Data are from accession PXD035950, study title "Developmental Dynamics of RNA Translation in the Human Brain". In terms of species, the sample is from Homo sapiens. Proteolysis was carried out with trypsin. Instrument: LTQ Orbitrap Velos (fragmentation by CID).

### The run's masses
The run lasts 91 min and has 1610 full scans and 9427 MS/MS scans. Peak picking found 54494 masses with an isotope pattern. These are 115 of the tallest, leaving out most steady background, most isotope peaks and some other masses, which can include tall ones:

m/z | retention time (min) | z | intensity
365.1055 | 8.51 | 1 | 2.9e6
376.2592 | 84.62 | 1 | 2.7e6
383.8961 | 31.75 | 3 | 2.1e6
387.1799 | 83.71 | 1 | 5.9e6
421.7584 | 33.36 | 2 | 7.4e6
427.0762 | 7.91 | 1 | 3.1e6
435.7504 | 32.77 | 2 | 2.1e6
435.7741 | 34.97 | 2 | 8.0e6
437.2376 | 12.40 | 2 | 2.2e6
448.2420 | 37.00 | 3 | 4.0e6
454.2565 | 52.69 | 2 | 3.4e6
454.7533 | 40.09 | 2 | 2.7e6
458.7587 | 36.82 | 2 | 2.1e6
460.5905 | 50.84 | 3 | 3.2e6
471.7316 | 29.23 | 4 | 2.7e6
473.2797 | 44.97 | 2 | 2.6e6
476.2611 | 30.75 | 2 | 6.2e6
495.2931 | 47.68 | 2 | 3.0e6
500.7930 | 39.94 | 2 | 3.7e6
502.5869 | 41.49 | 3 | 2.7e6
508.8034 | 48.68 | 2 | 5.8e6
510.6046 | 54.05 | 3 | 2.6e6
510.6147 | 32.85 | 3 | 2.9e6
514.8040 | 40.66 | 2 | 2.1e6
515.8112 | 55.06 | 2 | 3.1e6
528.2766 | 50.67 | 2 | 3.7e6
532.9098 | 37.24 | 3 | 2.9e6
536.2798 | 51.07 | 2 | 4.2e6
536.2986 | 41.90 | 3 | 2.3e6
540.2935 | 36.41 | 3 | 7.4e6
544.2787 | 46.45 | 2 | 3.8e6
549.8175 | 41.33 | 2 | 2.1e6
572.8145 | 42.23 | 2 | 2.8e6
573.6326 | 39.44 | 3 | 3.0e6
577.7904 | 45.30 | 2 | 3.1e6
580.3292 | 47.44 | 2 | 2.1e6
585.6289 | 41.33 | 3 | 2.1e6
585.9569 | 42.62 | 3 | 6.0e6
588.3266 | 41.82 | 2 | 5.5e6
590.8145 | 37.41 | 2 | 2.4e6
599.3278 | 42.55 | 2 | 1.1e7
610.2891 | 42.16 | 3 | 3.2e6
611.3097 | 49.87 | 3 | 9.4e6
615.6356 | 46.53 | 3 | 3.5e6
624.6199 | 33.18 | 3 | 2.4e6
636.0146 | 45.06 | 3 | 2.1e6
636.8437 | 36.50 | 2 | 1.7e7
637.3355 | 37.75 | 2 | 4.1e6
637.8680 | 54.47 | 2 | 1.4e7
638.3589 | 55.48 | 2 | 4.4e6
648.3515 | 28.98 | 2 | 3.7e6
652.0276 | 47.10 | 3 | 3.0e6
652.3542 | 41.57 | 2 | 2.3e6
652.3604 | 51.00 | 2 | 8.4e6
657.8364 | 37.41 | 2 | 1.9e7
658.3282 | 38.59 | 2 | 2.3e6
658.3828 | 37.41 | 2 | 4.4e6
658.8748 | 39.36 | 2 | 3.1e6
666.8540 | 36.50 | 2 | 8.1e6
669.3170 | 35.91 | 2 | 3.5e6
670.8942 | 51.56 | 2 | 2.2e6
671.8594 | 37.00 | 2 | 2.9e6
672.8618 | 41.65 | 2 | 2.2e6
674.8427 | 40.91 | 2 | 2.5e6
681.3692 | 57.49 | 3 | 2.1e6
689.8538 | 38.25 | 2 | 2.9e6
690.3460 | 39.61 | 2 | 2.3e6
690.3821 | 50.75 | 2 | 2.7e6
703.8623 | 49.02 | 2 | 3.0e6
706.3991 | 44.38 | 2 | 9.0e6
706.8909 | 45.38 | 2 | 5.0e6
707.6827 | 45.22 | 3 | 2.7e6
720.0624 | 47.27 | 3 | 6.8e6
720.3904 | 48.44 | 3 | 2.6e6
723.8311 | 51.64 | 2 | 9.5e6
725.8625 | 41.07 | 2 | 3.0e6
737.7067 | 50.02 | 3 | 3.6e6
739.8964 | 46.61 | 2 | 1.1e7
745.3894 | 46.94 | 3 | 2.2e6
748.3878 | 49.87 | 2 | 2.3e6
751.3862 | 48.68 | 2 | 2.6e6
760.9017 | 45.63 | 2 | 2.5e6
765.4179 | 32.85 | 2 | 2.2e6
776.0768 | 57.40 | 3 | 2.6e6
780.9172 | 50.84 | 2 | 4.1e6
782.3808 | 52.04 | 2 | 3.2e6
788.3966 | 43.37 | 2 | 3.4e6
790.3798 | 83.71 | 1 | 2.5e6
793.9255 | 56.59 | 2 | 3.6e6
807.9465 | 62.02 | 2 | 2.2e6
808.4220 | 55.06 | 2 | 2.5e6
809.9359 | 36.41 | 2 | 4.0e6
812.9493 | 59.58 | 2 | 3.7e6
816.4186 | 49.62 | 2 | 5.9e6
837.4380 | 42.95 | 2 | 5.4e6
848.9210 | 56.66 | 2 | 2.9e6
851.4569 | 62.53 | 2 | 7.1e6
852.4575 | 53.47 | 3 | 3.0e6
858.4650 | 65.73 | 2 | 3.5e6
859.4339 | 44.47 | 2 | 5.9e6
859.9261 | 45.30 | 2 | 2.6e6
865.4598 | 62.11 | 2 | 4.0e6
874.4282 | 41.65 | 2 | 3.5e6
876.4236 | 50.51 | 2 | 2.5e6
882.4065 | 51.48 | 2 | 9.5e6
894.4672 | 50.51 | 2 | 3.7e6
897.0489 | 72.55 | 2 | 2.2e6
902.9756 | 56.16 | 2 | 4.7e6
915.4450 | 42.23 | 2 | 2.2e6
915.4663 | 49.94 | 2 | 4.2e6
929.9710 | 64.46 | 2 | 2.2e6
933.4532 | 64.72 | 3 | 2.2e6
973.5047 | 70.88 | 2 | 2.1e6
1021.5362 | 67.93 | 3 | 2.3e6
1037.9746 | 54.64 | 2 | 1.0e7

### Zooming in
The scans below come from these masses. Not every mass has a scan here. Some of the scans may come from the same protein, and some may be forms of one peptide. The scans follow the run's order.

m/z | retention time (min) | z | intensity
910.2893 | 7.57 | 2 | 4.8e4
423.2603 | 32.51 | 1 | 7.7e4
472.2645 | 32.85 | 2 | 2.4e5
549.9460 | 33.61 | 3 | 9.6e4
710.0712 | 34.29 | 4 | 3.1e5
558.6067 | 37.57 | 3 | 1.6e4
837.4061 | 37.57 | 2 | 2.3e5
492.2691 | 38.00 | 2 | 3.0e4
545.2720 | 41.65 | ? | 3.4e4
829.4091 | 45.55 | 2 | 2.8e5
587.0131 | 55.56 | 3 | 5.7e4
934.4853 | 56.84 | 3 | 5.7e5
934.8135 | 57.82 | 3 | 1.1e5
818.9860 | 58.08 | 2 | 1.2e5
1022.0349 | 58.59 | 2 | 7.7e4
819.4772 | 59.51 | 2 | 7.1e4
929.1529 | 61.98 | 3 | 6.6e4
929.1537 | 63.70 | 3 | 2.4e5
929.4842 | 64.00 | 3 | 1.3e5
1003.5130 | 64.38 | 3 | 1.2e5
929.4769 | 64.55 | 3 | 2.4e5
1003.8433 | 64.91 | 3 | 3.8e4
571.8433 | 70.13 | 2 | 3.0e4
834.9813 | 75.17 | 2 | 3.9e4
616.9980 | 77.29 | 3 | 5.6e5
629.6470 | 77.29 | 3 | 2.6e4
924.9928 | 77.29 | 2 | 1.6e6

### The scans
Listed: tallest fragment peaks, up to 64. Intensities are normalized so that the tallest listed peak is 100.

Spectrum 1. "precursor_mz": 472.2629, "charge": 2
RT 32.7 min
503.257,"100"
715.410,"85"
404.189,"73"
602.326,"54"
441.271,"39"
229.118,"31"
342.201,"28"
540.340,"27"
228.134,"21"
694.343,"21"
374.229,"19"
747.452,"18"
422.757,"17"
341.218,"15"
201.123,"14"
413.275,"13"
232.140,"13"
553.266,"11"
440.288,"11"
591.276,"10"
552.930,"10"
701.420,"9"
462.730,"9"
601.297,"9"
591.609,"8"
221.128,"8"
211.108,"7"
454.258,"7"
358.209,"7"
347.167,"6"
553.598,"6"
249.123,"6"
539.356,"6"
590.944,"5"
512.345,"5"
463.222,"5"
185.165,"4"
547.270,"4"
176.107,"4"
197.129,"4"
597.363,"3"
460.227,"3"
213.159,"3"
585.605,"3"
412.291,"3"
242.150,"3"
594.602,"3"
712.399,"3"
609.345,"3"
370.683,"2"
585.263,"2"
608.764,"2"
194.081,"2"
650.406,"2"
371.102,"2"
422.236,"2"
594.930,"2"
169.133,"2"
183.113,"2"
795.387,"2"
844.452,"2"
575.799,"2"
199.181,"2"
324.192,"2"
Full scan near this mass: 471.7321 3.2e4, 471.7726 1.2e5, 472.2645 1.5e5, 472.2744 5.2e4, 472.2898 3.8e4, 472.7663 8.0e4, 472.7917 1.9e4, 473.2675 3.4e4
Sequence: VQ[+0.9840]LVVGDGR (0.98)
Source protein: Protein-L-isoaspartate(D-aspartate) O-methyltransferase (PCMT1, P22061)
Peak assignments: y2 at 232.140, y3 at 347.167, y4 at 404.189, y5 at 503.257, y6 at 602.326, y7 at 715.410, y7++ at 358.209, y8 at 844.452, b2 at 229.118, b3 at 342.201, b4 at 441.271, b5 at 540.340, b6 at 597.363, b2-H2O at 211.108, b3-H2O at 324.192, a2 at 201.123, a4 at 413.275, a5 at 512.345, int(LV-CO) at 185.165, int(LV) at 213.159

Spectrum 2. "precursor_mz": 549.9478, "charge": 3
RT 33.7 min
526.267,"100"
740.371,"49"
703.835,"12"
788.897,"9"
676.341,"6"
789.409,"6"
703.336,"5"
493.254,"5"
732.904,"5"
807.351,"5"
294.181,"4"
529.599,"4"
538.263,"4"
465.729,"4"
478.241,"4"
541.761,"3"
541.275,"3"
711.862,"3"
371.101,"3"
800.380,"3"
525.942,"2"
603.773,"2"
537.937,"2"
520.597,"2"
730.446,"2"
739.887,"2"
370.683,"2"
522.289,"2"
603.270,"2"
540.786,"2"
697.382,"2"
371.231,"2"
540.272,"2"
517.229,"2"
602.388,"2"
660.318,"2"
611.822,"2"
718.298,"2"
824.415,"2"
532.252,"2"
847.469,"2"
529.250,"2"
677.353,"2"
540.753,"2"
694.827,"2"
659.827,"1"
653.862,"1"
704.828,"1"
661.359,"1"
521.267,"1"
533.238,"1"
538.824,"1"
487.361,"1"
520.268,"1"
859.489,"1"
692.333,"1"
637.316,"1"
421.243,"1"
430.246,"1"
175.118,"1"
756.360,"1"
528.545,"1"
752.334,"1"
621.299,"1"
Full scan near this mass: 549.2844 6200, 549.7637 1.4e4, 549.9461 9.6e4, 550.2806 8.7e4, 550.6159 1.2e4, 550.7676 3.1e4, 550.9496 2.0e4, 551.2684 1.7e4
Sequence: APGAEEYAQ[+0.9840]QDVLKK (0.95)
Source protein: 2',3'-cyclic-nucleotide 3'-phosphodiesterase (CNP, P09543)
Peak assignments: y4 at 487.361, y5 at 602.388, y6 at 730.446, y7 at 859.489, y7++ at 430.246, y10++ at 611.822, y11++ at 676.341, y12++ at 711.862, y13++ at 740.371, y14++ at 788.897, y14+++ at 526.267, b7 at 718.298, y7-H2O++ at 421.243, prec++ at 824.415

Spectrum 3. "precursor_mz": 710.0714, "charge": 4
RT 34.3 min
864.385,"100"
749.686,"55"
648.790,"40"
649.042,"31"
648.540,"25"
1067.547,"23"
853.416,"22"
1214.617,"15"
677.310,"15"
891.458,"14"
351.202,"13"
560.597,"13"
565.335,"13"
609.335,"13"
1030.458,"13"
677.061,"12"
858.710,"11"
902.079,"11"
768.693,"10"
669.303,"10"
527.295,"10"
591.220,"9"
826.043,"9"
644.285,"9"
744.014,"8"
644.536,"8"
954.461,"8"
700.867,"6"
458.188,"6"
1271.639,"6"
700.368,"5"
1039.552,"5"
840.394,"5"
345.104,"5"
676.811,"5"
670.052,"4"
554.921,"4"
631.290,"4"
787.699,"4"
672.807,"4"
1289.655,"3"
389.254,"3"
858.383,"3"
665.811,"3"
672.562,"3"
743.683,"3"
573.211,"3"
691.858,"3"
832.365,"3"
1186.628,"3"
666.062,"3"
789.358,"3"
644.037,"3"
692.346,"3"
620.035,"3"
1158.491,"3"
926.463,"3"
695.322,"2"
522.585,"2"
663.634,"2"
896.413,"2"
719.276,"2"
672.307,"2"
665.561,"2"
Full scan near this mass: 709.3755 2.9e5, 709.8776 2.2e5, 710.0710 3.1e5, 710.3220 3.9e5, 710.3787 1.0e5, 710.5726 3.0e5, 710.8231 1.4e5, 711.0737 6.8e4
Sequence: HGGYKPSDEHKTDLNPDNLQGGDDLD (0.80); or something unlisted (0.20)
Source protein: Creatine kinase B-type (CKB, P12277), if the peptide is right
Peak assignments: y6 at 591.220, y8 at 832.365, y11 at 1158.491, b14+++ at 522.585, b15++ at 840.394, b15+++ at 560.597, b17+++ at 631.290, b20+++ at 749.686, b21+++ at 768.693, b22+++ at 787.699, b23+++ at 826.043, b24+++ at 864.385, b25+++ at 902.079, y6-H2O at 573.211, int(GGDD) at 345.104

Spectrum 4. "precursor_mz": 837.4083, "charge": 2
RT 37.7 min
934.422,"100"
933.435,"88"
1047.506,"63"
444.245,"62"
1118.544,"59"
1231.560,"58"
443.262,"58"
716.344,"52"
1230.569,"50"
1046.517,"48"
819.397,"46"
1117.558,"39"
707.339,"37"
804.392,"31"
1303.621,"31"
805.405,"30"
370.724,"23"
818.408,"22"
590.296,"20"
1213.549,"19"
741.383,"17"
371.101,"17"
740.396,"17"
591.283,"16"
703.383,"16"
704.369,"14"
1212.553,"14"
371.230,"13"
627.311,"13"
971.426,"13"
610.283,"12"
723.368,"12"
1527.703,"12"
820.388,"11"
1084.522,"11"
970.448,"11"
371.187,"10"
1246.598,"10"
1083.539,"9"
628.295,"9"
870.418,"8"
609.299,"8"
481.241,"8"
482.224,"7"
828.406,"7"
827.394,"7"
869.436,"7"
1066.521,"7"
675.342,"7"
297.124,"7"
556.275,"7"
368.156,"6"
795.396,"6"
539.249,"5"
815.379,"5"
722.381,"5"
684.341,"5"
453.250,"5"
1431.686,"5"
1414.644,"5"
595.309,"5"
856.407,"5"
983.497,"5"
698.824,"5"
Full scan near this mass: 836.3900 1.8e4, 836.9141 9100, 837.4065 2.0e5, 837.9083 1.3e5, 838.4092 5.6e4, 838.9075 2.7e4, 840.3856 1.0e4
Sequence: LEQGQAIDDLM[+15.9949]PAQ[+0.9840]K (0.90)
Source protein: Creatine kinase B-type (CKB, P12277)
Peak assignments: y4 at 444.245, y5 at 591.283, y6 at 704.369, y7 at 819.397, y8 at 934.422, y9 at 1047.506, y10 at 1118.544, y11 at 1246.598, y12 at 1303.621, y13 at 1431.686, y13++ at 716.344, b5 at 556.275, b6 at 627.311, b7 at 740.396, b9 at 970.448, b10 at 1083.539, b11 at 1230.569, b14 at 1527.703, y8-CH4SO at 870.418, y13-NH3 at 1414.644, y13-CH4SO++ at 684.341, y13-H2O++ at 707.339, b5-NH3 at 539.249, b6-H2O at 609.299, b6-NH3 at 610.283, b7-H2O at 722.381, b7-NH3 at 723.368, b11-H2O at 1212.553, b11-NH3 at 1213.549, prec-CH4SO++ at 805.405, prec-H2O++ at 828.406

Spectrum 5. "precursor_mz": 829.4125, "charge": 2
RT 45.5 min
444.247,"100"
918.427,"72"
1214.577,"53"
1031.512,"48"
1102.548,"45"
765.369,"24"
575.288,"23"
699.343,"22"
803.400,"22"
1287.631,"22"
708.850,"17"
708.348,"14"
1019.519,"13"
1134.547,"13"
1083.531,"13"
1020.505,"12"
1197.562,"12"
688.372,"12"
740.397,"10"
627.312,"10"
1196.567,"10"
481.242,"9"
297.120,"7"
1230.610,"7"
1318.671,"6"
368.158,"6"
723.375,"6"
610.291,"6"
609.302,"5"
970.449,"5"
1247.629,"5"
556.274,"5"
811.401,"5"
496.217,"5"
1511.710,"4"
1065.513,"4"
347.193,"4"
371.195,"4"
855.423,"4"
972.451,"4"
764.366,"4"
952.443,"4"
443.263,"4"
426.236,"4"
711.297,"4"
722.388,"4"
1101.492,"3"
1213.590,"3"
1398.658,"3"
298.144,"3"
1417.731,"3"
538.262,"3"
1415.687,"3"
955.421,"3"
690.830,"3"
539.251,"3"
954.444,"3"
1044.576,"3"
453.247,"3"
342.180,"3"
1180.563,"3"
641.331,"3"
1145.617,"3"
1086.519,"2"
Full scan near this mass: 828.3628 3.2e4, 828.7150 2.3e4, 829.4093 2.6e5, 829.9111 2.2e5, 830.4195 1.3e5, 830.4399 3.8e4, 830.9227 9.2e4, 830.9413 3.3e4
Against scan 4, this peptide measures about 15.99 Da lighter. Shared peaks include scan 4's b5, b6, b7, b9, b10 and y4. Shifted by that mass: scan 4's b11 to 1214.577, b14 to 1511.710, y5 to 575.288, y6 to 688.372, y7 to 803.400.
Sequence: LEQGQAIDDLMPAQ[+0.9840]K (0.98)
Source protein: Creatine kinase B-type (CKB, P12277)
Peak assignments: y3 at 347.193, y4 at 444.247, y5 at 575.288, y6 at 688.372, y7 at 803.400, y8 at 918.427, y9 at 1031.512, y10 at 1102.548, y11 at 1230.610, y12 at 1287.631, y13 at 1415.687, y13++ at 708.348, b3 at 371.195, b5 at 556.274, b6 at 627.312, b7 at 740.397, b8 at 855.423, b9 at 970.449, b10 at 1083.531, b11 at 1214.577, b14 at 1511.710, y4-H2O at 426.236, y11-NH3 at 1213.590, y13-NH3 at 1398.658, y13-H2O++ at 699.343, b5-H2O at 538.262, b5-NH3 at 539.251, b6-H2O at 609.302, b6-NH3 at 610.291, b7-H2O at 722.388, b7-NH3 at 723.375, b9-H2O at 952.443, b11-H2O at 1196.567, int(PAQ[+0.9840]) at 298.144, y13++ iso1 at 708.850, b11-H2O iso1 at 1197.562

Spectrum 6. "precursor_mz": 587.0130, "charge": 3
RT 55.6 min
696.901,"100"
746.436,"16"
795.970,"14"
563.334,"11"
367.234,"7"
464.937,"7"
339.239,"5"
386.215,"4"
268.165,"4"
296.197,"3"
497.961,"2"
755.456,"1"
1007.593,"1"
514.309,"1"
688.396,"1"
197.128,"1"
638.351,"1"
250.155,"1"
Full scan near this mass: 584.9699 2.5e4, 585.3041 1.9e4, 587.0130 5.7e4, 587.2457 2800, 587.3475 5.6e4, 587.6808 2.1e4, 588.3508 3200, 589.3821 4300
Sequence: APVVPQALIDQLKPGGR (0.90)
Source protein: Protein-L-isoaspartate(D-aspartate) O-methyltransferase (PCMT1, P22061)
Peak assignments: y4 at 386.215, y5 at 514.309, y7 at 755.456, y13++ at 696.901, y14++ at 746.436, y14+++ at 497.961, y15++ at 795.970, y16+++ at 563.334, b3 at 268.165, b4 at 367.234, b3-H2O at 250.155, a4 at 339.239, int(PV) at 197.128, int(PVV) at 296.197, int(PQALID) at 638.351

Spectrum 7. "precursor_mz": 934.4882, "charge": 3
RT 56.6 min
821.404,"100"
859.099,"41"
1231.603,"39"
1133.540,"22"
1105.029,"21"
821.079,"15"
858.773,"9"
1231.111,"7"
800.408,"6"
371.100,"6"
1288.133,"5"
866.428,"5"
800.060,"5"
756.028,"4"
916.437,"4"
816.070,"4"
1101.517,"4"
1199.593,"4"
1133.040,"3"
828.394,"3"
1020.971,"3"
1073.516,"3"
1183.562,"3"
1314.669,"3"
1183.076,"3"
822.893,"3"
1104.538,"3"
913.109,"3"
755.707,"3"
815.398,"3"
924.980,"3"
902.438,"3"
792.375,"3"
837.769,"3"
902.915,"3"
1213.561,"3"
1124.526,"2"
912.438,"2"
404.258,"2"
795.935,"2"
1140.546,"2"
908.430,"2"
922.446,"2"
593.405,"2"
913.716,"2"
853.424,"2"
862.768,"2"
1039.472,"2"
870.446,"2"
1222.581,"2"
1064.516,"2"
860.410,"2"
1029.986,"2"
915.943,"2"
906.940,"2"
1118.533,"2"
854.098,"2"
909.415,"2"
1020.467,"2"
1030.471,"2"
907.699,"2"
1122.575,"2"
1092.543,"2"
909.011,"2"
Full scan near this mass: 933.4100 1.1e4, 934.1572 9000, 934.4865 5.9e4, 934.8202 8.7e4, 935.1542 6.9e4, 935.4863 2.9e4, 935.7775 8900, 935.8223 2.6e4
Sequence: LILPVGPAGGNQ[+0.9840]M[+15.9949]LEQYDKLQDGSIK (0.30); or LILPVGPAGGNQM[+15.9949]LEQYDKLQ[+0.9840]DGSIK (0.25); or LILPVGPAGGNQM[+15.9949]LEQ[+0.9840]YDKLQDGSIK (0.25); or LILPVGPAGGN[+0.9840]QM[+15.9949]LEQYDKLQDGSIK (0.05); or something unlisted (0.15)
The peaks do not settle the modification site.
Source protein: Protein-L-isoaspartate(D-aspartate) O-methyltransferase (PCMT1, P22061)
Peak assignments, assuming the first: y15++ at 906.940, y20++ at 1105.029, y21++ at 1133.540, y22++ at 1183.076, y23++ at 1231.603, y23+++ at 821.404, y24++ at 1288.133, y24+++ at 859.099, b6 at 593.405, b22++ at 1199.593, y21-H2O++ at 1124.526, y23-H2O++ at 1222.581

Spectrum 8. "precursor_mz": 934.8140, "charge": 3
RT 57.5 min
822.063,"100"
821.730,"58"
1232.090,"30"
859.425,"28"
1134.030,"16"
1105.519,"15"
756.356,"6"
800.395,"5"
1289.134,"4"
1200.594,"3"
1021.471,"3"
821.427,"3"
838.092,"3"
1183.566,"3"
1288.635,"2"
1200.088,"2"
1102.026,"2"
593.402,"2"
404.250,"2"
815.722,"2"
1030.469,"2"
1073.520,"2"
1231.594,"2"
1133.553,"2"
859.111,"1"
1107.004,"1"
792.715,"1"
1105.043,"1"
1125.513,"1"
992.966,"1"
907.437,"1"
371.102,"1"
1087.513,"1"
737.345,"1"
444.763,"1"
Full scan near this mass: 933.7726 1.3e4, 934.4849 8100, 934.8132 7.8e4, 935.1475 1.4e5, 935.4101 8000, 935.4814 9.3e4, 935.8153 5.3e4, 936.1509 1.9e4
Sequence: LILPVGPAGGNQ[+0.9840]M[+15.9949]LEQ[+0.9840]YDKLQDGSIK (0.40); or LILPVGPAGGN[+0.9840]Q[+0.9840]M[+15.9949]LEQYDKLQDGSIK (0.15); or LILPVGPAGGN[+0.9840]QM[+15.9949]LEQ[+0.9840]YDKLQDGSIK (0.15); or LILPVGPAGGNQ[+0.9840]M[+15.9949]LEQYDKLQ[+0.9840]DGSIK (0.10); or something unlisted (0.20)
The peaks do not settle the modification site.
Source protein: Protein-L-isoaspartate(D-aspartate) O-methyltransferase (PCMT1, P22061), if the peptide is right
Peak assignments, assuming the first: y4 at 404.250, y8++ at 444.763, y15++ at 907.437, y17++ at 992.966, y18++ at 1021.471, y20++ at 1105.519, y21++ at 1134.030, y22++ at 1183.566, y23++ at 1232.090, y23+++ at 821.730, y24++ at 1288.635, y24+++ at 859.425, b6 at 593.402, b22++ at 1200.088, y20-CH4SO++ at 1073.520, y21-CH4SO++ at 1102.026, y21-NH3++ at 1125.513, y23+++ iso1 at 822.063, b22++ iso1 at 1200.594, y24++ iso1 at 1289.134

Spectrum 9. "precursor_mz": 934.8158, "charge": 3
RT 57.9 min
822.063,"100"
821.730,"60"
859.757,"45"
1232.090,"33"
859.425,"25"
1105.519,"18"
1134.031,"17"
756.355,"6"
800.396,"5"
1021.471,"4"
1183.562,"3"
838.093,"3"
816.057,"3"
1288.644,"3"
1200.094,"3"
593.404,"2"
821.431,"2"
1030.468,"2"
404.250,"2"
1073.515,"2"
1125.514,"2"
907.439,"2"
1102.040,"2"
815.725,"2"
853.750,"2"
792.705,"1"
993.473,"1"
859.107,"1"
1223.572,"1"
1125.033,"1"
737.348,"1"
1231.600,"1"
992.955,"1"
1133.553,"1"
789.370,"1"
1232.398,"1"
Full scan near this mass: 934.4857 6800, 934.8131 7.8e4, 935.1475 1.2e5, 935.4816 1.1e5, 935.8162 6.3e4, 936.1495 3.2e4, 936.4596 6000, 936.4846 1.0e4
Sequence: LILPVGPAGGNQ[+0.9840]M[+15.9949]LEQ[+0.9840]YDKLQDGSIK (0.20); or LILPVGPAGGNQ[+0.9840]M[+15.9949]LEQYDKLQ[+0.9840]DGSIK (0.20); or LILPVGPAGGNQM[+15.9949]LEQ[+0.9840]YDKLQ[+0.9840]DGSIK (0.15); or LILPVGPAGGN[+0.9840]Q[+0.9840]M[+15.9949]LEQYDKLQDGSIK (0.10); or something unlisted (0.35)
The peaks do not settle the modification site.
Source protein: Protein-L-isoaspartate(D-aspartate) O-methyltransferase (PCMT1, P22061), if the peptide is right
Peak assignments, assuming the first: y4 at 404.250, y15++ at 907.439, y17++ at 992.955, y18++ at 1021.471, y20++ at 1105.519, y21++ at 1134.031, y22++ at 1183.562, y23++ at 1232.090, y23+++ at 821.730, y24++ at 1288.644, y24+++ at 859.425, b6 at 593.404, b22++ at 1200.094, y20-CH4SO++ at 1073.515, y21-H2O++ at 1125.033, y21-NH3++ at 1125.514, y23-NH3++ at 1223.572, y23+++ iso1 at 822.063, y24+++ iso1 at 859.757

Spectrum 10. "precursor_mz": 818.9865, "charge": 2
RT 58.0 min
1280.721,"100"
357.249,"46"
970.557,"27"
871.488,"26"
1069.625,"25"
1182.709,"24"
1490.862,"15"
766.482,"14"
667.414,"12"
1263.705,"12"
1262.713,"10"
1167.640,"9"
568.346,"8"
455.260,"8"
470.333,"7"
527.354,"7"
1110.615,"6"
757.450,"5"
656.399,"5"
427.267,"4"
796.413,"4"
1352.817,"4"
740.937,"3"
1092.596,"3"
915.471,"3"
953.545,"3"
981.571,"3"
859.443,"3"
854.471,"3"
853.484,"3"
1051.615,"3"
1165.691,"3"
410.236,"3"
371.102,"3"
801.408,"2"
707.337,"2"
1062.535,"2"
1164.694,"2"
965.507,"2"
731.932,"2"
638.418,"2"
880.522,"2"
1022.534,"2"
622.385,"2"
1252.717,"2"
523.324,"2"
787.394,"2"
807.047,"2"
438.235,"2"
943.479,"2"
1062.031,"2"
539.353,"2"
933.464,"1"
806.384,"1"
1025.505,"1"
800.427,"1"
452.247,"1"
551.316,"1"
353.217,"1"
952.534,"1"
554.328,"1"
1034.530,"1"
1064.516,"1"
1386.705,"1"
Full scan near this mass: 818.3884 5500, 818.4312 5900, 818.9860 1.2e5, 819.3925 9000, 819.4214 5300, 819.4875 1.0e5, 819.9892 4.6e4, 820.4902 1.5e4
Sequence: GVQGIIVVNTEGIPIK (0.99)
Source protein: Dynein light chain roadblock-type 1 (DYNLRB1, Q9NP97)
Peak assignments: y3 at 357.249, y4 at 470.333, y5 at 527.354, y6 at 656.399, y7 at 757.450, y8 at 871.488, y9 at 970.557, y10 at 1069.625, y11 at 1182.709, y13 at 1352.817, y14++ at 740.937, b5 at 455.260, b6 at 568.346, b7 at 667.414, b8 at 766.482, b9 at 880.522, b10 at 981.571, b11 at 1110.615, b12 at 1167.640, b13 at 1280.721, b15 at 1490.862, y8-H2O at 853.484, y10-H2O at 1051.615, y11-H2O at 1164.694, y11-NH3 at 1165.691, y14-H2O++ at 731.932, b5-NH3 at 438.235, b6-NH3 at 551.316, b11-H2O at 1092.596, b13-H2O at 1262.713, b13-NH3 at 1263.705, a5 at 427.267

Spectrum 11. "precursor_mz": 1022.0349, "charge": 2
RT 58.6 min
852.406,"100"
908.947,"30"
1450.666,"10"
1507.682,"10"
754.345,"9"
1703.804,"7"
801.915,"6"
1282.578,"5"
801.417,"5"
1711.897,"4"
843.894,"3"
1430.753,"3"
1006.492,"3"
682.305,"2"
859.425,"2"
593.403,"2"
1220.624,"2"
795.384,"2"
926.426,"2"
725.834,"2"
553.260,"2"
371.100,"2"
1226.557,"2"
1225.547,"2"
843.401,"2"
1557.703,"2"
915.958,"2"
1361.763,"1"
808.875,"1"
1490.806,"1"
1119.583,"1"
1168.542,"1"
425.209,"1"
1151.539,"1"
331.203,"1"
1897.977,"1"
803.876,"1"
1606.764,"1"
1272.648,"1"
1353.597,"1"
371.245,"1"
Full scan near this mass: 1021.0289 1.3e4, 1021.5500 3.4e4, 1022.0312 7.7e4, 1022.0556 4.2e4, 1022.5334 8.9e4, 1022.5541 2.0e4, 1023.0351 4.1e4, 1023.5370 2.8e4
Sequence: LILPVGPAGGNQMLEQYDK (0.99)
Source protein: Protein-L-isoaspartate(D-aspartate) O-methyltransferase (PCMT1, P22061)
Peak assignments: y3 at 425.209, y4 at 553.260, y5 at 682.305, y6 at 795.384, y7 at 926.426, y9 at 1168.542, y10 at 1225.547, y11 at 1282.578, y12 at 1353.597, y13 at 1450.666, y13++ at 725.834, y14 at 1507.682, y14++ at 754.345, y15 at 1606.764, y15++ at 803.876, y16 at 1703.804, y16++ at 852.406, y17++ at 908.947, b6 at 593.403, b14 at 1361.763, b15 at 1490.806, y16-H2O++ at 843.401, y16-NH3++ at 843.894, y10 iso1 at 1226.557

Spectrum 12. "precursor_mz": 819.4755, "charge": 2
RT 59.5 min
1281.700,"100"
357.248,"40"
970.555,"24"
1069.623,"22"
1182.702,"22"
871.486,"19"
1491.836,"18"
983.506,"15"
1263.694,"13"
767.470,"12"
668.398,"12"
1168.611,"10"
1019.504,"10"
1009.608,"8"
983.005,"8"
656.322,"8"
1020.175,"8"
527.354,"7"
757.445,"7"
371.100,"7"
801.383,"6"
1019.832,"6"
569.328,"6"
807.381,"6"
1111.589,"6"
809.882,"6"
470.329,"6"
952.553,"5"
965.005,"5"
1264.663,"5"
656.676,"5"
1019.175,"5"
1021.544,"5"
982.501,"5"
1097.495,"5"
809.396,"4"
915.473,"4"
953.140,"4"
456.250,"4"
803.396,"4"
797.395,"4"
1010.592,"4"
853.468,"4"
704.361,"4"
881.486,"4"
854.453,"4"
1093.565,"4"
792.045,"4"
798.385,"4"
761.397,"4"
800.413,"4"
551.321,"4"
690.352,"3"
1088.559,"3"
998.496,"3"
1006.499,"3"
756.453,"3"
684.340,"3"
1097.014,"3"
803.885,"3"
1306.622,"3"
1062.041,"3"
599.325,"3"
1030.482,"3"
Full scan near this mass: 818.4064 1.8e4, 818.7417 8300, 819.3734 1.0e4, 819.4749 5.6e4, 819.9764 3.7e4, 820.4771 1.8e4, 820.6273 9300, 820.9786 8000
Relative to scan 10, this peptide measures about 0.98 Da heavier. Shared peaks include that scan's y3, y4, y5, y7, y8, y9, y10 and y11. Shifted by that mass: that scan's b5 to 456.250, b6 to 569.328, b7 to 668.398, b8 to 767.470, b11 to 1111.589.
Sequence: GVQ[+0.9840]GIIVVNTEGIPIK (0.95)
Source protein: Dynein light chain roadblock-type 1 (DYNLRB1, Q9NP97)
Peak assignments: y3 at 357.248, y4 at 470.329, y5 at 527.354, y7 at 757.445, y8 at 871.486, y9 at 970.555, y10 at 1069.623, y11 at 1182.702, b5 at 456.250, b6 at 569.328, b7 at 668.398, b8 at 767.470, b11 at 1111.589, b12 at 1168.611, b13 at 1281.700, b15 at 1491.836, y8-H2O at 853.468, y8-NH3 at 854.453, y9-H2O at 952.553, b6-H2O at 551.321, b13-H2O at 1263.694, b13-NH3 at 1264.663

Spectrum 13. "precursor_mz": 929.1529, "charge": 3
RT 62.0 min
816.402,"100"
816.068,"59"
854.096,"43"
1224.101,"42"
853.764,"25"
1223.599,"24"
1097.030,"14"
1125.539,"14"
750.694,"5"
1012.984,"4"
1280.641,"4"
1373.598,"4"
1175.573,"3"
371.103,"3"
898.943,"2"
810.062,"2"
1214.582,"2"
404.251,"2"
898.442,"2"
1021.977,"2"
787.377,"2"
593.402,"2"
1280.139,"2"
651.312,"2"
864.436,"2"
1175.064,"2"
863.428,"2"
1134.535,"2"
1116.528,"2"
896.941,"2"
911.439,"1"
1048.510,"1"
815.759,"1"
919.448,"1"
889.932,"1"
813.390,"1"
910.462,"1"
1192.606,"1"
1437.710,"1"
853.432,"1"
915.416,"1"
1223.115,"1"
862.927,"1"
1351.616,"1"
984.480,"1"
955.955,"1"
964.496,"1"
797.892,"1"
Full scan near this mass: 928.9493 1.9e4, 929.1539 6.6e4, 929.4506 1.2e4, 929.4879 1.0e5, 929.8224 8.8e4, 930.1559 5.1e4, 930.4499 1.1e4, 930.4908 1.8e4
Sequence: LILPVGPAGGNQ[+0.9840]MLEQYDKLQDGSIK (0.20); or LILPVGPAGGN[+0.9840]QMLEQYDKLQDGSIK (0.20); or LILPVGPAGGNQMLEQYDKLQ[+0.9840]DGSIK (0.20); or LILPVGPAGGNQMLEQ[+0.9840]YDKLQDGSIK (0.20); or something unlisted (0.20)
The peaks do not settle the modification site.
Source protein: Protein-L-isoaspartate(D-aspartate) O-methyltransferase (PCMT1, P22061)
Peak assignments, assuming the first: y4 at 404.251, y15++ at 898.943, y16++ at 955.955, y17++ at 984.480, y18++ at 1012.984, y19++ at 1048.510, y20++ at 1097.030, y21++ at 1125.539, y22++ at 1175.064, y23++ at 1223.599, y23+++ at 816.068, y24++ at 1280.139, y24+++ at 853.764, b6 at 593.402, y15-H2O++ at 889.932, y21-H2O++ at 1116.528, y23-H2O++ at 1214.582, y23+++ iso1 at 816.402, y24+++ iso1 at 854.096, y22++ iso1 at 1175.573, y23++ iso1 at 1224.101, y24++ iso1 at 1280.641

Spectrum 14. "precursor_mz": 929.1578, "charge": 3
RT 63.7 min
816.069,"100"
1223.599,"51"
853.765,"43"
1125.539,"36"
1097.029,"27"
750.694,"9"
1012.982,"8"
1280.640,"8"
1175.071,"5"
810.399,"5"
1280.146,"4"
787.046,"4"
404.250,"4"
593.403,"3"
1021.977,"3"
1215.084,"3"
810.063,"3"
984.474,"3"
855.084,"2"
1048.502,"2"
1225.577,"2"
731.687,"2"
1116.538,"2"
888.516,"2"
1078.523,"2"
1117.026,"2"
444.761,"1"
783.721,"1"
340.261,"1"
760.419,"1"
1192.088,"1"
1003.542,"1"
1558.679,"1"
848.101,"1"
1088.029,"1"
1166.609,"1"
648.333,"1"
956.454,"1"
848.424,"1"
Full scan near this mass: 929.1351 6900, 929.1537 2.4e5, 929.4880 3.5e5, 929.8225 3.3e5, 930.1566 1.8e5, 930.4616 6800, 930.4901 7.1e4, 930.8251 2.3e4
Relative to scan 11, this peptide measures about 742.40 Da heavier. Recurring here: scan 11's b6. Moved by the same mass, divided by the ion's charge: that scan's y13++ to 1097.029 (y20++ here), y14++ to 1125.539 (y21++ here), y15++ to 1175.071 (y22++ here), y16++ to 1223.599 (y23++ here), y17++ to 1280.146 (y24++ here).
Sequence: LILPVGPAGGNQMLEQ[+0.9840]YDKLQDGSIK (0.55); or LILPVGPAGGN[+0.9840]QMLEQYDKLQDGSIK (0.20); or LILPVGPAGGNQ[+0.9840]MLEQYDKLQDGSIK (0.20)
The peaks do not settle the modification site.
Source protein: Protein-L-isoaspartate(D-aspartate) O-methyltransferase (PCMT1, P22061)
Peak assignments, assuming the first: y4 at 404.250, y7 at 760.419, y8 at 888.516, y8++ at 444.761, y9 at 1003.542, y10 at 1166.609, y11++ at 648.333, y17++ at 984.474, y18++ at 1012.982, y19++ at 1048.502, y20++ at 1097.029, y21++ at 1125.539, y22++ at 1175.071, y23++ at 1223.599, y23+++ at 816.069, y24++ at 1280.146, y24+++ at 853.765, b3 at 340.261, b6 at 593.403, y20-H2O++ at 1088.029, y21-H2O++ at 1116.538, y21-NH3++ at 1117.026, y23-NH3++ at 1215.084, y24++ iso1 at 1280.640

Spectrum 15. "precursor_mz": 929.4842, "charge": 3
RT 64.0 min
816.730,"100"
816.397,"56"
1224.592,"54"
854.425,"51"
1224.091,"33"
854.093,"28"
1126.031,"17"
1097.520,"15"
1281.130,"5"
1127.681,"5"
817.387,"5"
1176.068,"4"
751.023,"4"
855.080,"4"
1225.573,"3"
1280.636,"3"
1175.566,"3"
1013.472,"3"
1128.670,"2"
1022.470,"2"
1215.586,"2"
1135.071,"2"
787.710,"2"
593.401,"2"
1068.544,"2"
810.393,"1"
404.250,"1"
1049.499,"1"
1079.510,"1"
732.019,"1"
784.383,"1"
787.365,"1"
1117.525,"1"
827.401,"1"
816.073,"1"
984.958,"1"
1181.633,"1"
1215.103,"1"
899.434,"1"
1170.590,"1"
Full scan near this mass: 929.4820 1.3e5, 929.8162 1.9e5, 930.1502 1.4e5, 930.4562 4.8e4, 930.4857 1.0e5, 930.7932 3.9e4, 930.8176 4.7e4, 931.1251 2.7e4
Sequence: LILPVGPAGGNQ[+0.9840]MLEQYDKLQ[+0.9840]DGSIK (0.25); or LILPVGPAGGNQ[+0.9840]MLEQ[+0.9840]YDKLQDGSIK (0.20); or LILPVGPAGGNQMLEQ[+0.9840]YDKLQ[+0.9840]DGSIK (0.20); or LILPVGPAGGN[+0.9840]QMLEQYDKLQ[+0.9840]DGSIK (0.05); or something unlisted (0.30)
The peaks do not settle the modification site.
Source protein: Protein-L-isoaspartate(D-aspartate) O-methyltransferase (PCMT1, P22061), if the peptide is right
Peak assignments, assuming the first: y4 at 404.250, y15++ at 899.434, y17++ at 984.958, y18++ at 1013.472, y20++ at 1097.520, y21++ at 1126.031, y22++ at 1175.566, y23++ at 1224.091, y23+++ at 816.397, y24++ at 1280.636, y24+++ at 854.093, b6 at 593.401, y21-NH3++ at 1117.525, y23-NH3++ at 1215.586, y23+++ iso1 at 816.730, y24+++ iso1 at 854.425, y22++ iso1 at 1176.068, y23++ iso1 at 1224.592, y24++ iso1 at 1281.130

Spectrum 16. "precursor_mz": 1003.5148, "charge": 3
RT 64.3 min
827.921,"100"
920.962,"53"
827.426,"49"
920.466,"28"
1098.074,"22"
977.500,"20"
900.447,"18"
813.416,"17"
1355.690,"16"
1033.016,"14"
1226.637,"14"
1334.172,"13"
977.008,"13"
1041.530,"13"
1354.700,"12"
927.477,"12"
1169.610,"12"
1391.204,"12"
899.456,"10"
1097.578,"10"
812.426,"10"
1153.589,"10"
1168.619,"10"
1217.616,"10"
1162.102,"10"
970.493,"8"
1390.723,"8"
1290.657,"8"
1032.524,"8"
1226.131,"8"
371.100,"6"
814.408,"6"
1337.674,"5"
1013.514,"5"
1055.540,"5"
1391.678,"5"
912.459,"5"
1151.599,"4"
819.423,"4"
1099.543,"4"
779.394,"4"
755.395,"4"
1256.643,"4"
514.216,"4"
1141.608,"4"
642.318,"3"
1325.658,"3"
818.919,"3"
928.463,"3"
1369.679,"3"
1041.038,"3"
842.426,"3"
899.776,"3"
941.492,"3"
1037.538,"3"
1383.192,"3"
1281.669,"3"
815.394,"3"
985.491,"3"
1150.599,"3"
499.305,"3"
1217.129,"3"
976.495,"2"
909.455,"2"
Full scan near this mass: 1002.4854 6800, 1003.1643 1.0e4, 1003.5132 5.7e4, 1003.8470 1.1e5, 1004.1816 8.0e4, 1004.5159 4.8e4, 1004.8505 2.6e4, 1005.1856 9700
Sequence: VELSEQQLQLWPSDVDKLSPTDN[+0.9840]LPR (0.70); or something unlisted (0.30)
Source protein: 2',3'-cyclic-nucleotide 3'-phosphodiesterase (CNP, P09543), if the peptide is right
Peak assignments: y7 at 813.416, y8 at 900.447, y9 at 1013.514, y10 at 1141.608, y11 at 1256.643, y14++ at 779.394, y15++ at 827.921, y16++ at 920.962, y17++ at 977.500, y18++ at 1041.530, y19++ at 1098.074, y20++ at 1162.102, y21++ at 1226.131, y22++ at 1290.657, y23++ at 1334.172, y24++ at 1390.723, y25+++ at 970.493, b7 at 814.408, b8 at 927.477, b9 at 1055.540, b10 at 1168.619, b11 at 1354.700, y15-H2O++ at 818.919, y16-NH3++ at 912.459, y18-H2O++ at 1032.524, y18-NH3++ at 1033.016, y20-NH3++ at 1153.589, y21-H2O++ at 1217.129, y21-NH3++ at 1217.616, y22-H2O++ at 1281.669, y23-NH3++ at 1325.658, b8-H2O at 909.455, b9-H2O at 1037.538, b10-H2O at 1150.599, b10-NH3 at 1151.599, b11-NH3 at 1337.674, int(PSDVD) at 514.216, y15-H2O++ iso1 at 819.423, y21++ iso1 at 1226.637

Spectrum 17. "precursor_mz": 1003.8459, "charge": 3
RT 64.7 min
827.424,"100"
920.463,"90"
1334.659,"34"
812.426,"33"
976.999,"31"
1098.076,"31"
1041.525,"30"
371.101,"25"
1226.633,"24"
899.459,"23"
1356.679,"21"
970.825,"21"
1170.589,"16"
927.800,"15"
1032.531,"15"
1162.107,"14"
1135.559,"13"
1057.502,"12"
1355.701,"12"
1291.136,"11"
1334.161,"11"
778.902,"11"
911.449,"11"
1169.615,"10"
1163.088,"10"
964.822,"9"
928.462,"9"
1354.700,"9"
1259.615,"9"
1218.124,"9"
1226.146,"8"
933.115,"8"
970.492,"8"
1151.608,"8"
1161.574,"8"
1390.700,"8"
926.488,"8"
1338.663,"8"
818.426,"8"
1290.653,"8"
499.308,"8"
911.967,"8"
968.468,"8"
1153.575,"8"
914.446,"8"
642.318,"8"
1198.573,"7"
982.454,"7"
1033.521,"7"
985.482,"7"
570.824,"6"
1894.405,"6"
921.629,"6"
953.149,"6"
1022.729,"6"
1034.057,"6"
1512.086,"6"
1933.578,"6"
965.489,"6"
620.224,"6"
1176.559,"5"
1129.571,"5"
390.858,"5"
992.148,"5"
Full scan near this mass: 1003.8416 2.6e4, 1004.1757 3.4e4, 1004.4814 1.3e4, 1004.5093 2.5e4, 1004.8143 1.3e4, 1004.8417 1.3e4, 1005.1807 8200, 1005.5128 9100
Sequence: VELSEQ[+0.9840]QLQ[+0.9840]LWPSDVDKLSPTDNLPR (0.85); or VELSEQQ[+0.9840]LQ[+0.9840]LWPSDVDKLSPTDNLPR (0.05)
The peaks do not settle the modification site.
Source protein: 2',3'-cyclic-nucleotide 3'-phosphodiesterase (CNP, P09543)
Peak assignments, assuming the first: y4 at 499.308, y7 at 812.426, y8 at 899.459, y10++ at 570.824, y14++ at 778.902, y15++ at 827.424, y16++ at 920.463, y17++ at 976.999, y18++ at 1041.525, y19++ at 1098.076, y20++ at 1162.107, y21++ at 1226.633, y22++ at 1291.136, y23++ at 1334.659, y24+++ at 927.800, b8 at 928.462, b9 at 1057.502, b10 at 1170.589, b11 at 1356.679, y15-H2O++ at 818.426, y16-NH3++ at 911.967, y18-H2O++ at 1032.531, y21-NH3++ at 1218.124, b8-NH3 at 911.449, b10-NH3 at 1153.575, b11-H2O at 1338.663

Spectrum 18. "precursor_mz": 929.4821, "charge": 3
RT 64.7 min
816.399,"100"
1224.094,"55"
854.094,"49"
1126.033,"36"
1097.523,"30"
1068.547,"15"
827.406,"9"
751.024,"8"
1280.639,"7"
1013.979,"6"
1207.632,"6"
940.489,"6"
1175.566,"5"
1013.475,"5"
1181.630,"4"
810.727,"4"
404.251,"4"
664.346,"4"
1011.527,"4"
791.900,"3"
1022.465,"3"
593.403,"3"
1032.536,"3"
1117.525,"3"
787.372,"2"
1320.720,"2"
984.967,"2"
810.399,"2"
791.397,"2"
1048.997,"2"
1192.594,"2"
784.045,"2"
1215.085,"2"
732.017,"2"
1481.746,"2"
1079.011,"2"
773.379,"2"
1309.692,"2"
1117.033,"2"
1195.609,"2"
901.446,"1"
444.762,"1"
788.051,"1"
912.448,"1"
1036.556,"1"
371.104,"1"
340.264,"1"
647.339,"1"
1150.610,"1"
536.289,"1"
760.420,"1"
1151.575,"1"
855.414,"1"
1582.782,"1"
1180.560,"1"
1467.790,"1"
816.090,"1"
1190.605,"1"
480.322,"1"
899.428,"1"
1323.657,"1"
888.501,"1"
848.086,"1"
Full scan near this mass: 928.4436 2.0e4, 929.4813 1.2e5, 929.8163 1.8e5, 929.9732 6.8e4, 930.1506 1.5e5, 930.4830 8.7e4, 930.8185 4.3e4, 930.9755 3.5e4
Sequence: LILPVGPAGGNQ[+0.9840]MLEQ[+0.9840]YDKLQDGSIK (0.50); or LILPVGPAGGN[+0.9840]Q[+0.9840]MLEQYDKLQDGSIK (0.20); or LILPVGPAGGN[+0.9840]QMLEQ[+0.9840]YDKLQDGSIK (0.20)
The peaks do not settle the modification site.
Source protein: Protein-L-isoaspartate(D-aspartate) O-methyltransferase (PCMT1, P22061)
Peak assignments, assuming the first: y4 at 404.251, y6 at 647.339, y7 at 760.420, y8++ at 444.762, y15++ at 899.428, y17++ at 984.967, y18++ at 1013.475, y19++ at 1048.997, y20++ at 1097.523, y21++ at 1126.033, y22++ at 1175.566, y23++ at 1224.094, y23+++ at 816.399, y24++ at 1280.639, y24+++ at 854.094, b3 at 340.264, b6 at 593.403, y21-H2O++ at 1117.033, y21-NH3++ at 1117.525, y23-H2O++ at 1215.085, y18++ iso1 at 1013.979

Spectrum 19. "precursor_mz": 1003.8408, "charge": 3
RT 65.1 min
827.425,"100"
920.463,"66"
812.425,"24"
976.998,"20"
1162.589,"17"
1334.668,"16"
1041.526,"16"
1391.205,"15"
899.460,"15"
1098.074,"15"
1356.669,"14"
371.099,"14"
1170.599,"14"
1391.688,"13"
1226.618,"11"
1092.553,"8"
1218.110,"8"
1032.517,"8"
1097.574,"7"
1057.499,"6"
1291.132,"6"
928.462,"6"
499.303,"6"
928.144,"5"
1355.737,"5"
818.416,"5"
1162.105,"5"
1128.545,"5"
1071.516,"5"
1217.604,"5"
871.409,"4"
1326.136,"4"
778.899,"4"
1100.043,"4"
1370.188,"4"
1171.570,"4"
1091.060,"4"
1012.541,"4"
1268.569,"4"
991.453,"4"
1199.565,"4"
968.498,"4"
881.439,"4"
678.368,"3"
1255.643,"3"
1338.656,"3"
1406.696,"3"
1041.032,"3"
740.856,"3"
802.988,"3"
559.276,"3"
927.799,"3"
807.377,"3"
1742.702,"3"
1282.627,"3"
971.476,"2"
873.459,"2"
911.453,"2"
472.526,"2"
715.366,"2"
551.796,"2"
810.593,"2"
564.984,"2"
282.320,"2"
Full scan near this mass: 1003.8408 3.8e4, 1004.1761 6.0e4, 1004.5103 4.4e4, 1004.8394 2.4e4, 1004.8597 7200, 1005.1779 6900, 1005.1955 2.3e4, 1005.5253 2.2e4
Same precursor as scan 17 and at about the same time. A modification may sit on another residue here, which would move the fragments between the two sites. Shared peaks include that scan's y16++, y17++, y18++, y19++, y21++, y22++, y23++ and y24+++.
Sequence: VELSEQQ[+0.9840]LQ[+0.9840]LWPSDVDKLSPTDNLPR (0.60); or VELSEQ[+0.9840]QLQ[+0.9840]LWPSDVDKLSPTDNLPR (0.40)
The peaks do not settle the modification site.
Source protein: 2',3'-cyclic-nucleotide 3'-phosphodiesterase (CNP, P09543)
Peak assignments, assuming the first: y4 at 499.303, y6 at 715.366, y7 at 812.425, y8 at 899.460, y9 at 1012.541, y11 at 1255.643, y14++ at 778.899, y15++ at 827.425, y16++ at 920.463, y17++ at 976.998, y18++ at 1041.526, y19++ at 1098.074, y20++ at 1162.589, y21++ at 1226.618, y22++ at 1291.132, y23++ at 1334.668, y24++ at 1391.205, y24+++ at 927.799, b8 at 928.462, b9 at 1057.499, b10 at 1170.599, b11 at 1356.669, y8-H2O at 881.439, y15-H2O++ at 818.416, y17-NH3++ at 968.498, y18-H2O++ at 1032.517, y21-H2O++ at 1217.604, y21-NH3++ at 1218.110, y22-NH3++ at 1282.627, y23-NH3++ at 1326.136, b8-NH3 at 911.453, b11-H2O at 1338.656

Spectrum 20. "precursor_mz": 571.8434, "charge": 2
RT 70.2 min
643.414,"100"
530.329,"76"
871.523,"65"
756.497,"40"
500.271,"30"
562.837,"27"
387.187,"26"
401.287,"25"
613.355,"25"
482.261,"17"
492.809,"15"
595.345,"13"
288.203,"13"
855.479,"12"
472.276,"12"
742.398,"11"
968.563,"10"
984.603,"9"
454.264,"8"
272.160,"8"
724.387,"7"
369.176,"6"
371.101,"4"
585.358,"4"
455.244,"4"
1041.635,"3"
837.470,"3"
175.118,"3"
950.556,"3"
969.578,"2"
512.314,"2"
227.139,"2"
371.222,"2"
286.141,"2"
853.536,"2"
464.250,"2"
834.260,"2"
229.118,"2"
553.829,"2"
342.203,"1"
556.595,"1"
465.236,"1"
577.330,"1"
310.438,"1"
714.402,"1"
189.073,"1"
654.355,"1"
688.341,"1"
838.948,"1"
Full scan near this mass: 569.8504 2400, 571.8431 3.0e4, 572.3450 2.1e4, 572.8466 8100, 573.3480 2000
Sequence: TGLDLLEILR (0.99)
Source protein: 2',3'-cyclic-nucleotide 3'-phosphodiesterase (CNP, P09543)
Peak assignments: y1 at 175.118, y2 at 288.203, y3 at 401.287, y4 at 530.329, y5 at 643.414, y6 at 756.497, y7 at 871.523, y8 at 984.603, y8++ at 492.809, y9 at 1041.635, b3 at 272.160, b4 at 387.187, b5 at 500.271, b6 at 613.355, b7 at 742.398, b8 at 855.479, b9 at 968.563, y4-H2O at 512.314, b4-H2O at 369.176, b5-H2O at 482.261, b6-H2O at 595.345, b7-H2O at 724.387, b8-H2O at 837.470, b9-H2O at 950.556, a5 at 472.276, a6 at 585.358, a7 at 714.402, prec-H2O++ at 562.837, int(LD) at 229.118, int(GLD) at 286.141, int(LDL) at 342.203

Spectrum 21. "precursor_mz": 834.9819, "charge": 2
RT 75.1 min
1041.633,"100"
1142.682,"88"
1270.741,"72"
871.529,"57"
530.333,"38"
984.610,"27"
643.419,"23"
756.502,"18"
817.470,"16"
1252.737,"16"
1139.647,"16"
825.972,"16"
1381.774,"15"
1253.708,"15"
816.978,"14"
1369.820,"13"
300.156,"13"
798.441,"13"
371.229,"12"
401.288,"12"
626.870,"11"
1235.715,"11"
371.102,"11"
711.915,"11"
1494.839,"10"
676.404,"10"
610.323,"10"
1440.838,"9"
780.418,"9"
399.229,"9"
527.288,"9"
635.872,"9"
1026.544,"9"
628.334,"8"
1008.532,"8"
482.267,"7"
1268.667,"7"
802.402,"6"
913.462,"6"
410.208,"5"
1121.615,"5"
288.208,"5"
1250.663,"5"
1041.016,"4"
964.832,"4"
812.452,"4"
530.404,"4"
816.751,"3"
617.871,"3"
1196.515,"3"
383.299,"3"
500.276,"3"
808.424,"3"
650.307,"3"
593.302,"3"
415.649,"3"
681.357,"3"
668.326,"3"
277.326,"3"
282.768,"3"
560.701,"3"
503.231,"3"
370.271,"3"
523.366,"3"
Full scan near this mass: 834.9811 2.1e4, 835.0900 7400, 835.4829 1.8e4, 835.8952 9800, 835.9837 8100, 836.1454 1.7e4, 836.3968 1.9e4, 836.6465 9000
Compared with scan 20, the neutral mass is about 526.28 Da heavier. Recurring here: scan 20's y2, y3, y4, y5, y6, y7, y8 and y9. Moved by the same mass: scan 20's b3 to 798.441 (b8 here), b4 to 913.462 (b9 here), b5 to 1026.544 (b10 here), b6 to 1139.647 (b11 here), b7 to 1268.667 (b12 here).
Sequence: VEAVQTGLDLLEILR (0.99)
Source protein: 2',3'-cyclic-nucleotide 3'-phosphodiesterase (CNP, P09543)
Peak assignments: y2 at 288.208, y3 at 401.288, y4 at 530.333, y5 at 643.419, y6 at 756.502, y7 at 871.529, y8 at 984.610, y9 at 1041.633, y10 at 1142.682, y11 at 1270.741, y11++ at 635.872, y12 at 1369.820, y13 at 1440.838, b3 at 300.156, b4 at 399.229, b5 at 527.288, b6 at 628.334, b8 at 798.441, b9 at 913.462, b10 at 1026.544, b11 at 1139.647, b12 at 1268.667, b13 at 1381.774, b14 at 1494.839, y11-H2O at 1252.737, y11-NH3 at 1253.708, y11-H2O++ at 626.870, y12-H2O++ at 676.404, y13-H2O++ at 711.915, b6-H2O at 610.323, b7-NH3 at 668.326, b8-H2O at 780.418, b10-H2O at 1008.532, b11-H2O at 1121.615, b12-H2O at 1250.663, a4 at 371.229, prec-H2O++ at 825.972

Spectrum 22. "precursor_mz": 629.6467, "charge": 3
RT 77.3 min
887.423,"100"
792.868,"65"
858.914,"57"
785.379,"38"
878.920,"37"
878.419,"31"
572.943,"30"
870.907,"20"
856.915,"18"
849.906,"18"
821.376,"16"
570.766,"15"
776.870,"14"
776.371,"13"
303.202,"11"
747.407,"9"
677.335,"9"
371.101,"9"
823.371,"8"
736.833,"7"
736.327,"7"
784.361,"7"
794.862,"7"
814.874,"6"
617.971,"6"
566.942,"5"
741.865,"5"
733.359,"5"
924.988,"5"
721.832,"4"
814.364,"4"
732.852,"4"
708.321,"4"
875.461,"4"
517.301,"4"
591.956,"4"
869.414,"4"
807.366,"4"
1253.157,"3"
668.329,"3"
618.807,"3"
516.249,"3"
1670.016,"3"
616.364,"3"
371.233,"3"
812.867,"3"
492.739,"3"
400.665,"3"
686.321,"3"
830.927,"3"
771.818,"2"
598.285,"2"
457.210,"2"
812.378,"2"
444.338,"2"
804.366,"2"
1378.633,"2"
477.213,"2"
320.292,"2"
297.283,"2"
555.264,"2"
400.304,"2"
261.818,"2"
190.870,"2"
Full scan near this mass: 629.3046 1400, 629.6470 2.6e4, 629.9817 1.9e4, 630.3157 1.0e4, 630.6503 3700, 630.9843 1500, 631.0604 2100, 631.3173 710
Sequence: LGFSEVELVQMVVDGVK + a calcium ion in place of two protons (+37.947 Da) (site open) (0.90)
Source protein: Creatine kinase B-type (CKB, P12277)
Peak assignments: y3 at 303.202, y5 at 517.301, y6 at 616.364, y7 at 747.407, y8 at 875.461, y12++ at 677.335, y13++ at 741.865, y14++ at 785.379, y15++ at 858.914, y15+++ at 572.943, y16++ at 887.423, y16+++ at 591.956, y11-H2O++ at 618.807, y12-H2O++ at 668.329, y13-H2O++ at 732.852, y13-NH3++ at 733.359, y14-H2O++ at 776.371, y14-NH3++ at 776.870, y15-H2O++ at 849.906, y16-H2O++ at 878.419, y16-NH3++ at 878.920, b5-H2O at 516.249

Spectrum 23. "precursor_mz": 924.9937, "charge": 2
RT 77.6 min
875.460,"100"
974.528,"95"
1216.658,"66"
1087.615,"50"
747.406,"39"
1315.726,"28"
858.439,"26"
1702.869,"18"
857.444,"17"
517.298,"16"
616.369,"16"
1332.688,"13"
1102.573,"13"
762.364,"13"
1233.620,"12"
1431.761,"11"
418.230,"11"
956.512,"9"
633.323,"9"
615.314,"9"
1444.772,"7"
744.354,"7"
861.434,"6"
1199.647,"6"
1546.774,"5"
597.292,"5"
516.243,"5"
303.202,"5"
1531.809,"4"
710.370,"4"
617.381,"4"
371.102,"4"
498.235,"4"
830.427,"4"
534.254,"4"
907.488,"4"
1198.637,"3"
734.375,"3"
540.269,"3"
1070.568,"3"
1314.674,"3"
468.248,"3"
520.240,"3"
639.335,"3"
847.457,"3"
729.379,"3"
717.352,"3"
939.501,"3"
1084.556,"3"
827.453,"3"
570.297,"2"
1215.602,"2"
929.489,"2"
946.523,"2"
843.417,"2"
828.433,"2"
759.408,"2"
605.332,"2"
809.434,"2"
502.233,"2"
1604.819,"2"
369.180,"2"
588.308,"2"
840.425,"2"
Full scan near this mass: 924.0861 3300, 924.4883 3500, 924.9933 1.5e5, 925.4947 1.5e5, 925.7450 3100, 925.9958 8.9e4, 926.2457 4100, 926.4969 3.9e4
Relative to scan 22, the neutral mass is about 37.95 Da lighter. Recurring here: that scan's y3, y5, y6 and y7.
Sequence: LGFSEVELVQMVVDGVK (0.99)
Source protein: Creatine kinase B-type (CKB, P12277)
Peak assignments: y3 at 303.202, y4 at 418.230, y5 at 517.298, y6 at 616.369, y7 at 747.406, y10 at 1087.615, y11 at 1216.658, y12 at 1315.726, y13 at 1444.772, y14 at 1531.809, b5 at 534.254, b6 at 633.323, b7 at 762.364, b8 at 875.460, b9 at 974.528, b10 at 1102.573, b11 at 1233.620, b12 at 1332.688, b13 at 1431.761, b14 at 1546.774, b16 at 1702.869, y8-NH3 at 858.439, y11-H2O at 1198.637, y11-NH3 at 1199.647, b5-H2O at 516.243, b6-H2O at 615.314, b7-H2O at 744.354, b8-H2O at 857.444, b9-H2O at 956.512, b10-H2O at 1084.556, b11-H2O at 1215.602, b12-H2O at 1314.674, a6 at 605.332, a7 at 734.375, a8 at 847.457, a9 at 946.523

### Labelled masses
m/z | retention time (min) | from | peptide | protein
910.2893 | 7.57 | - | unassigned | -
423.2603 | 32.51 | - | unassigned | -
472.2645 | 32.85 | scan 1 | VQ[+0.9840]LVVGDGR | PCMT1
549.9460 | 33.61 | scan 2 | APGAEEYAQ[+0.9840]QDVLKK | CNP
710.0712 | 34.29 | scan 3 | HGGYKPSDEHKTDLNPDNLQGGDDLD (uncertain) | CKB, if the peptide is right
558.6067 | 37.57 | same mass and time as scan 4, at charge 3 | LEQGQAIDDLM[+15.9949]PAQ[+0.9840]K | CKB
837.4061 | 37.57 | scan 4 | LEQGQAIDDLM[+15.9949]PAQ[+0.9840]K | CKB
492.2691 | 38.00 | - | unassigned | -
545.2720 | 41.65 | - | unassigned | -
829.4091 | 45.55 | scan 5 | LEQGQAIDDLMPAQ[+0.9840]K | CKB
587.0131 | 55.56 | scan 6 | APVVPQALIDQLKPGGR | PCMT1
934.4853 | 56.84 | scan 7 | LILPVGPAGGNQ[+0.9840]M[+15.9949]LEQYDKLQDGSIK (site uncertain) | PCMT1
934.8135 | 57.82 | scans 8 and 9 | LILPVGPAGGNQ[+0.9840]M[+15.9949]LEQ[+0.9840]YDKLQDGSIK (only a guess) | PCMT1, if the peptide is right
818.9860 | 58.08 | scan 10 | GVQGIIVVNTEGIPIK | DYNLRB1
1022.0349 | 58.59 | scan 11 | LILPVGPAGGNQMLEQYDK | PCMT1
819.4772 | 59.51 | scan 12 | GVQ[+0.9840]GIIVVNTEGIPIK | DYNLRB1
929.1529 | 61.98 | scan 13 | LILPVGPAGGNQ[+0.9840]MLEQYDKLQDGSIK (site uncertain) | PCMT1
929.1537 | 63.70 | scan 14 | LILPVGPAGGNQMLEQ[+0.9840]YDKLQDGSIK (site uncertain) | PCMT1
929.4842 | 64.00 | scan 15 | LILPVGPAGGNQ[+0.9840]MLEQYDKLQ[+0.9840]DGSIK (only a guess) | PCMT1, if the peptide is right
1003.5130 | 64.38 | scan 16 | VELSEQQLQLWPSDVDKLSPTDN[+0.9840]LPR (uncertain) | CNP, if the peptide is right
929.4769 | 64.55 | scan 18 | LILPVGPAGGNQ[+0.9840]MLEQ[+0.9840]YDKLQDGSIK (site uncertain) | PCMT1
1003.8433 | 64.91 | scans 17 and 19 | VELSEQ[+0.9840]QLQ[+0.9840]LWPSDVDKLSPTDNLPR (site uncertain) | CNP
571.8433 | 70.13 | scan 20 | TGLDLLEILR | CNP
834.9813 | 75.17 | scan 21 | VEAVQTGLDLLEILR | CNP
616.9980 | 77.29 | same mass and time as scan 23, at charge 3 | LGFSEVELVQMVVDGVK | CKB
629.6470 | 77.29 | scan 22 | LGFSEVELVQMVVDGVK and a calcium ion in place of two protons (+37.947 Da), position not fixed by the fragments | CKB
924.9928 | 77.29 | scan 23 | LGFSEVELVQMVVDGVK | CKB

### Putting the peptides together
- Scans 1, 6, 7, 11, 13, 14 and 18: 4 peptides of Protein-L-isoaspartate(D-aspartate) O-methyltransferase (PCMT1, P22061). These scans cover residues 136-144 and 162-204 of its 227 residues. Scans 8, 9 and 15 may belong here too.
- Scans 2, 17, 19, 20 and 21: 4 peptides of 2',3'-cyclic-nucleotide 3'-phosphodiesterase (CNP, P09543). These scans cover residues 262-276, 300-325 and 339-353 of its 421 residues. Scan 16 may belong here too.
- Scans 4, 5, 22 and 23: 2 peptides of Creatine kinase B-type (CKB, P12277). These scans cover residues 342-358 and 367-381 of its 381 residues. Scan 3 may belong here too.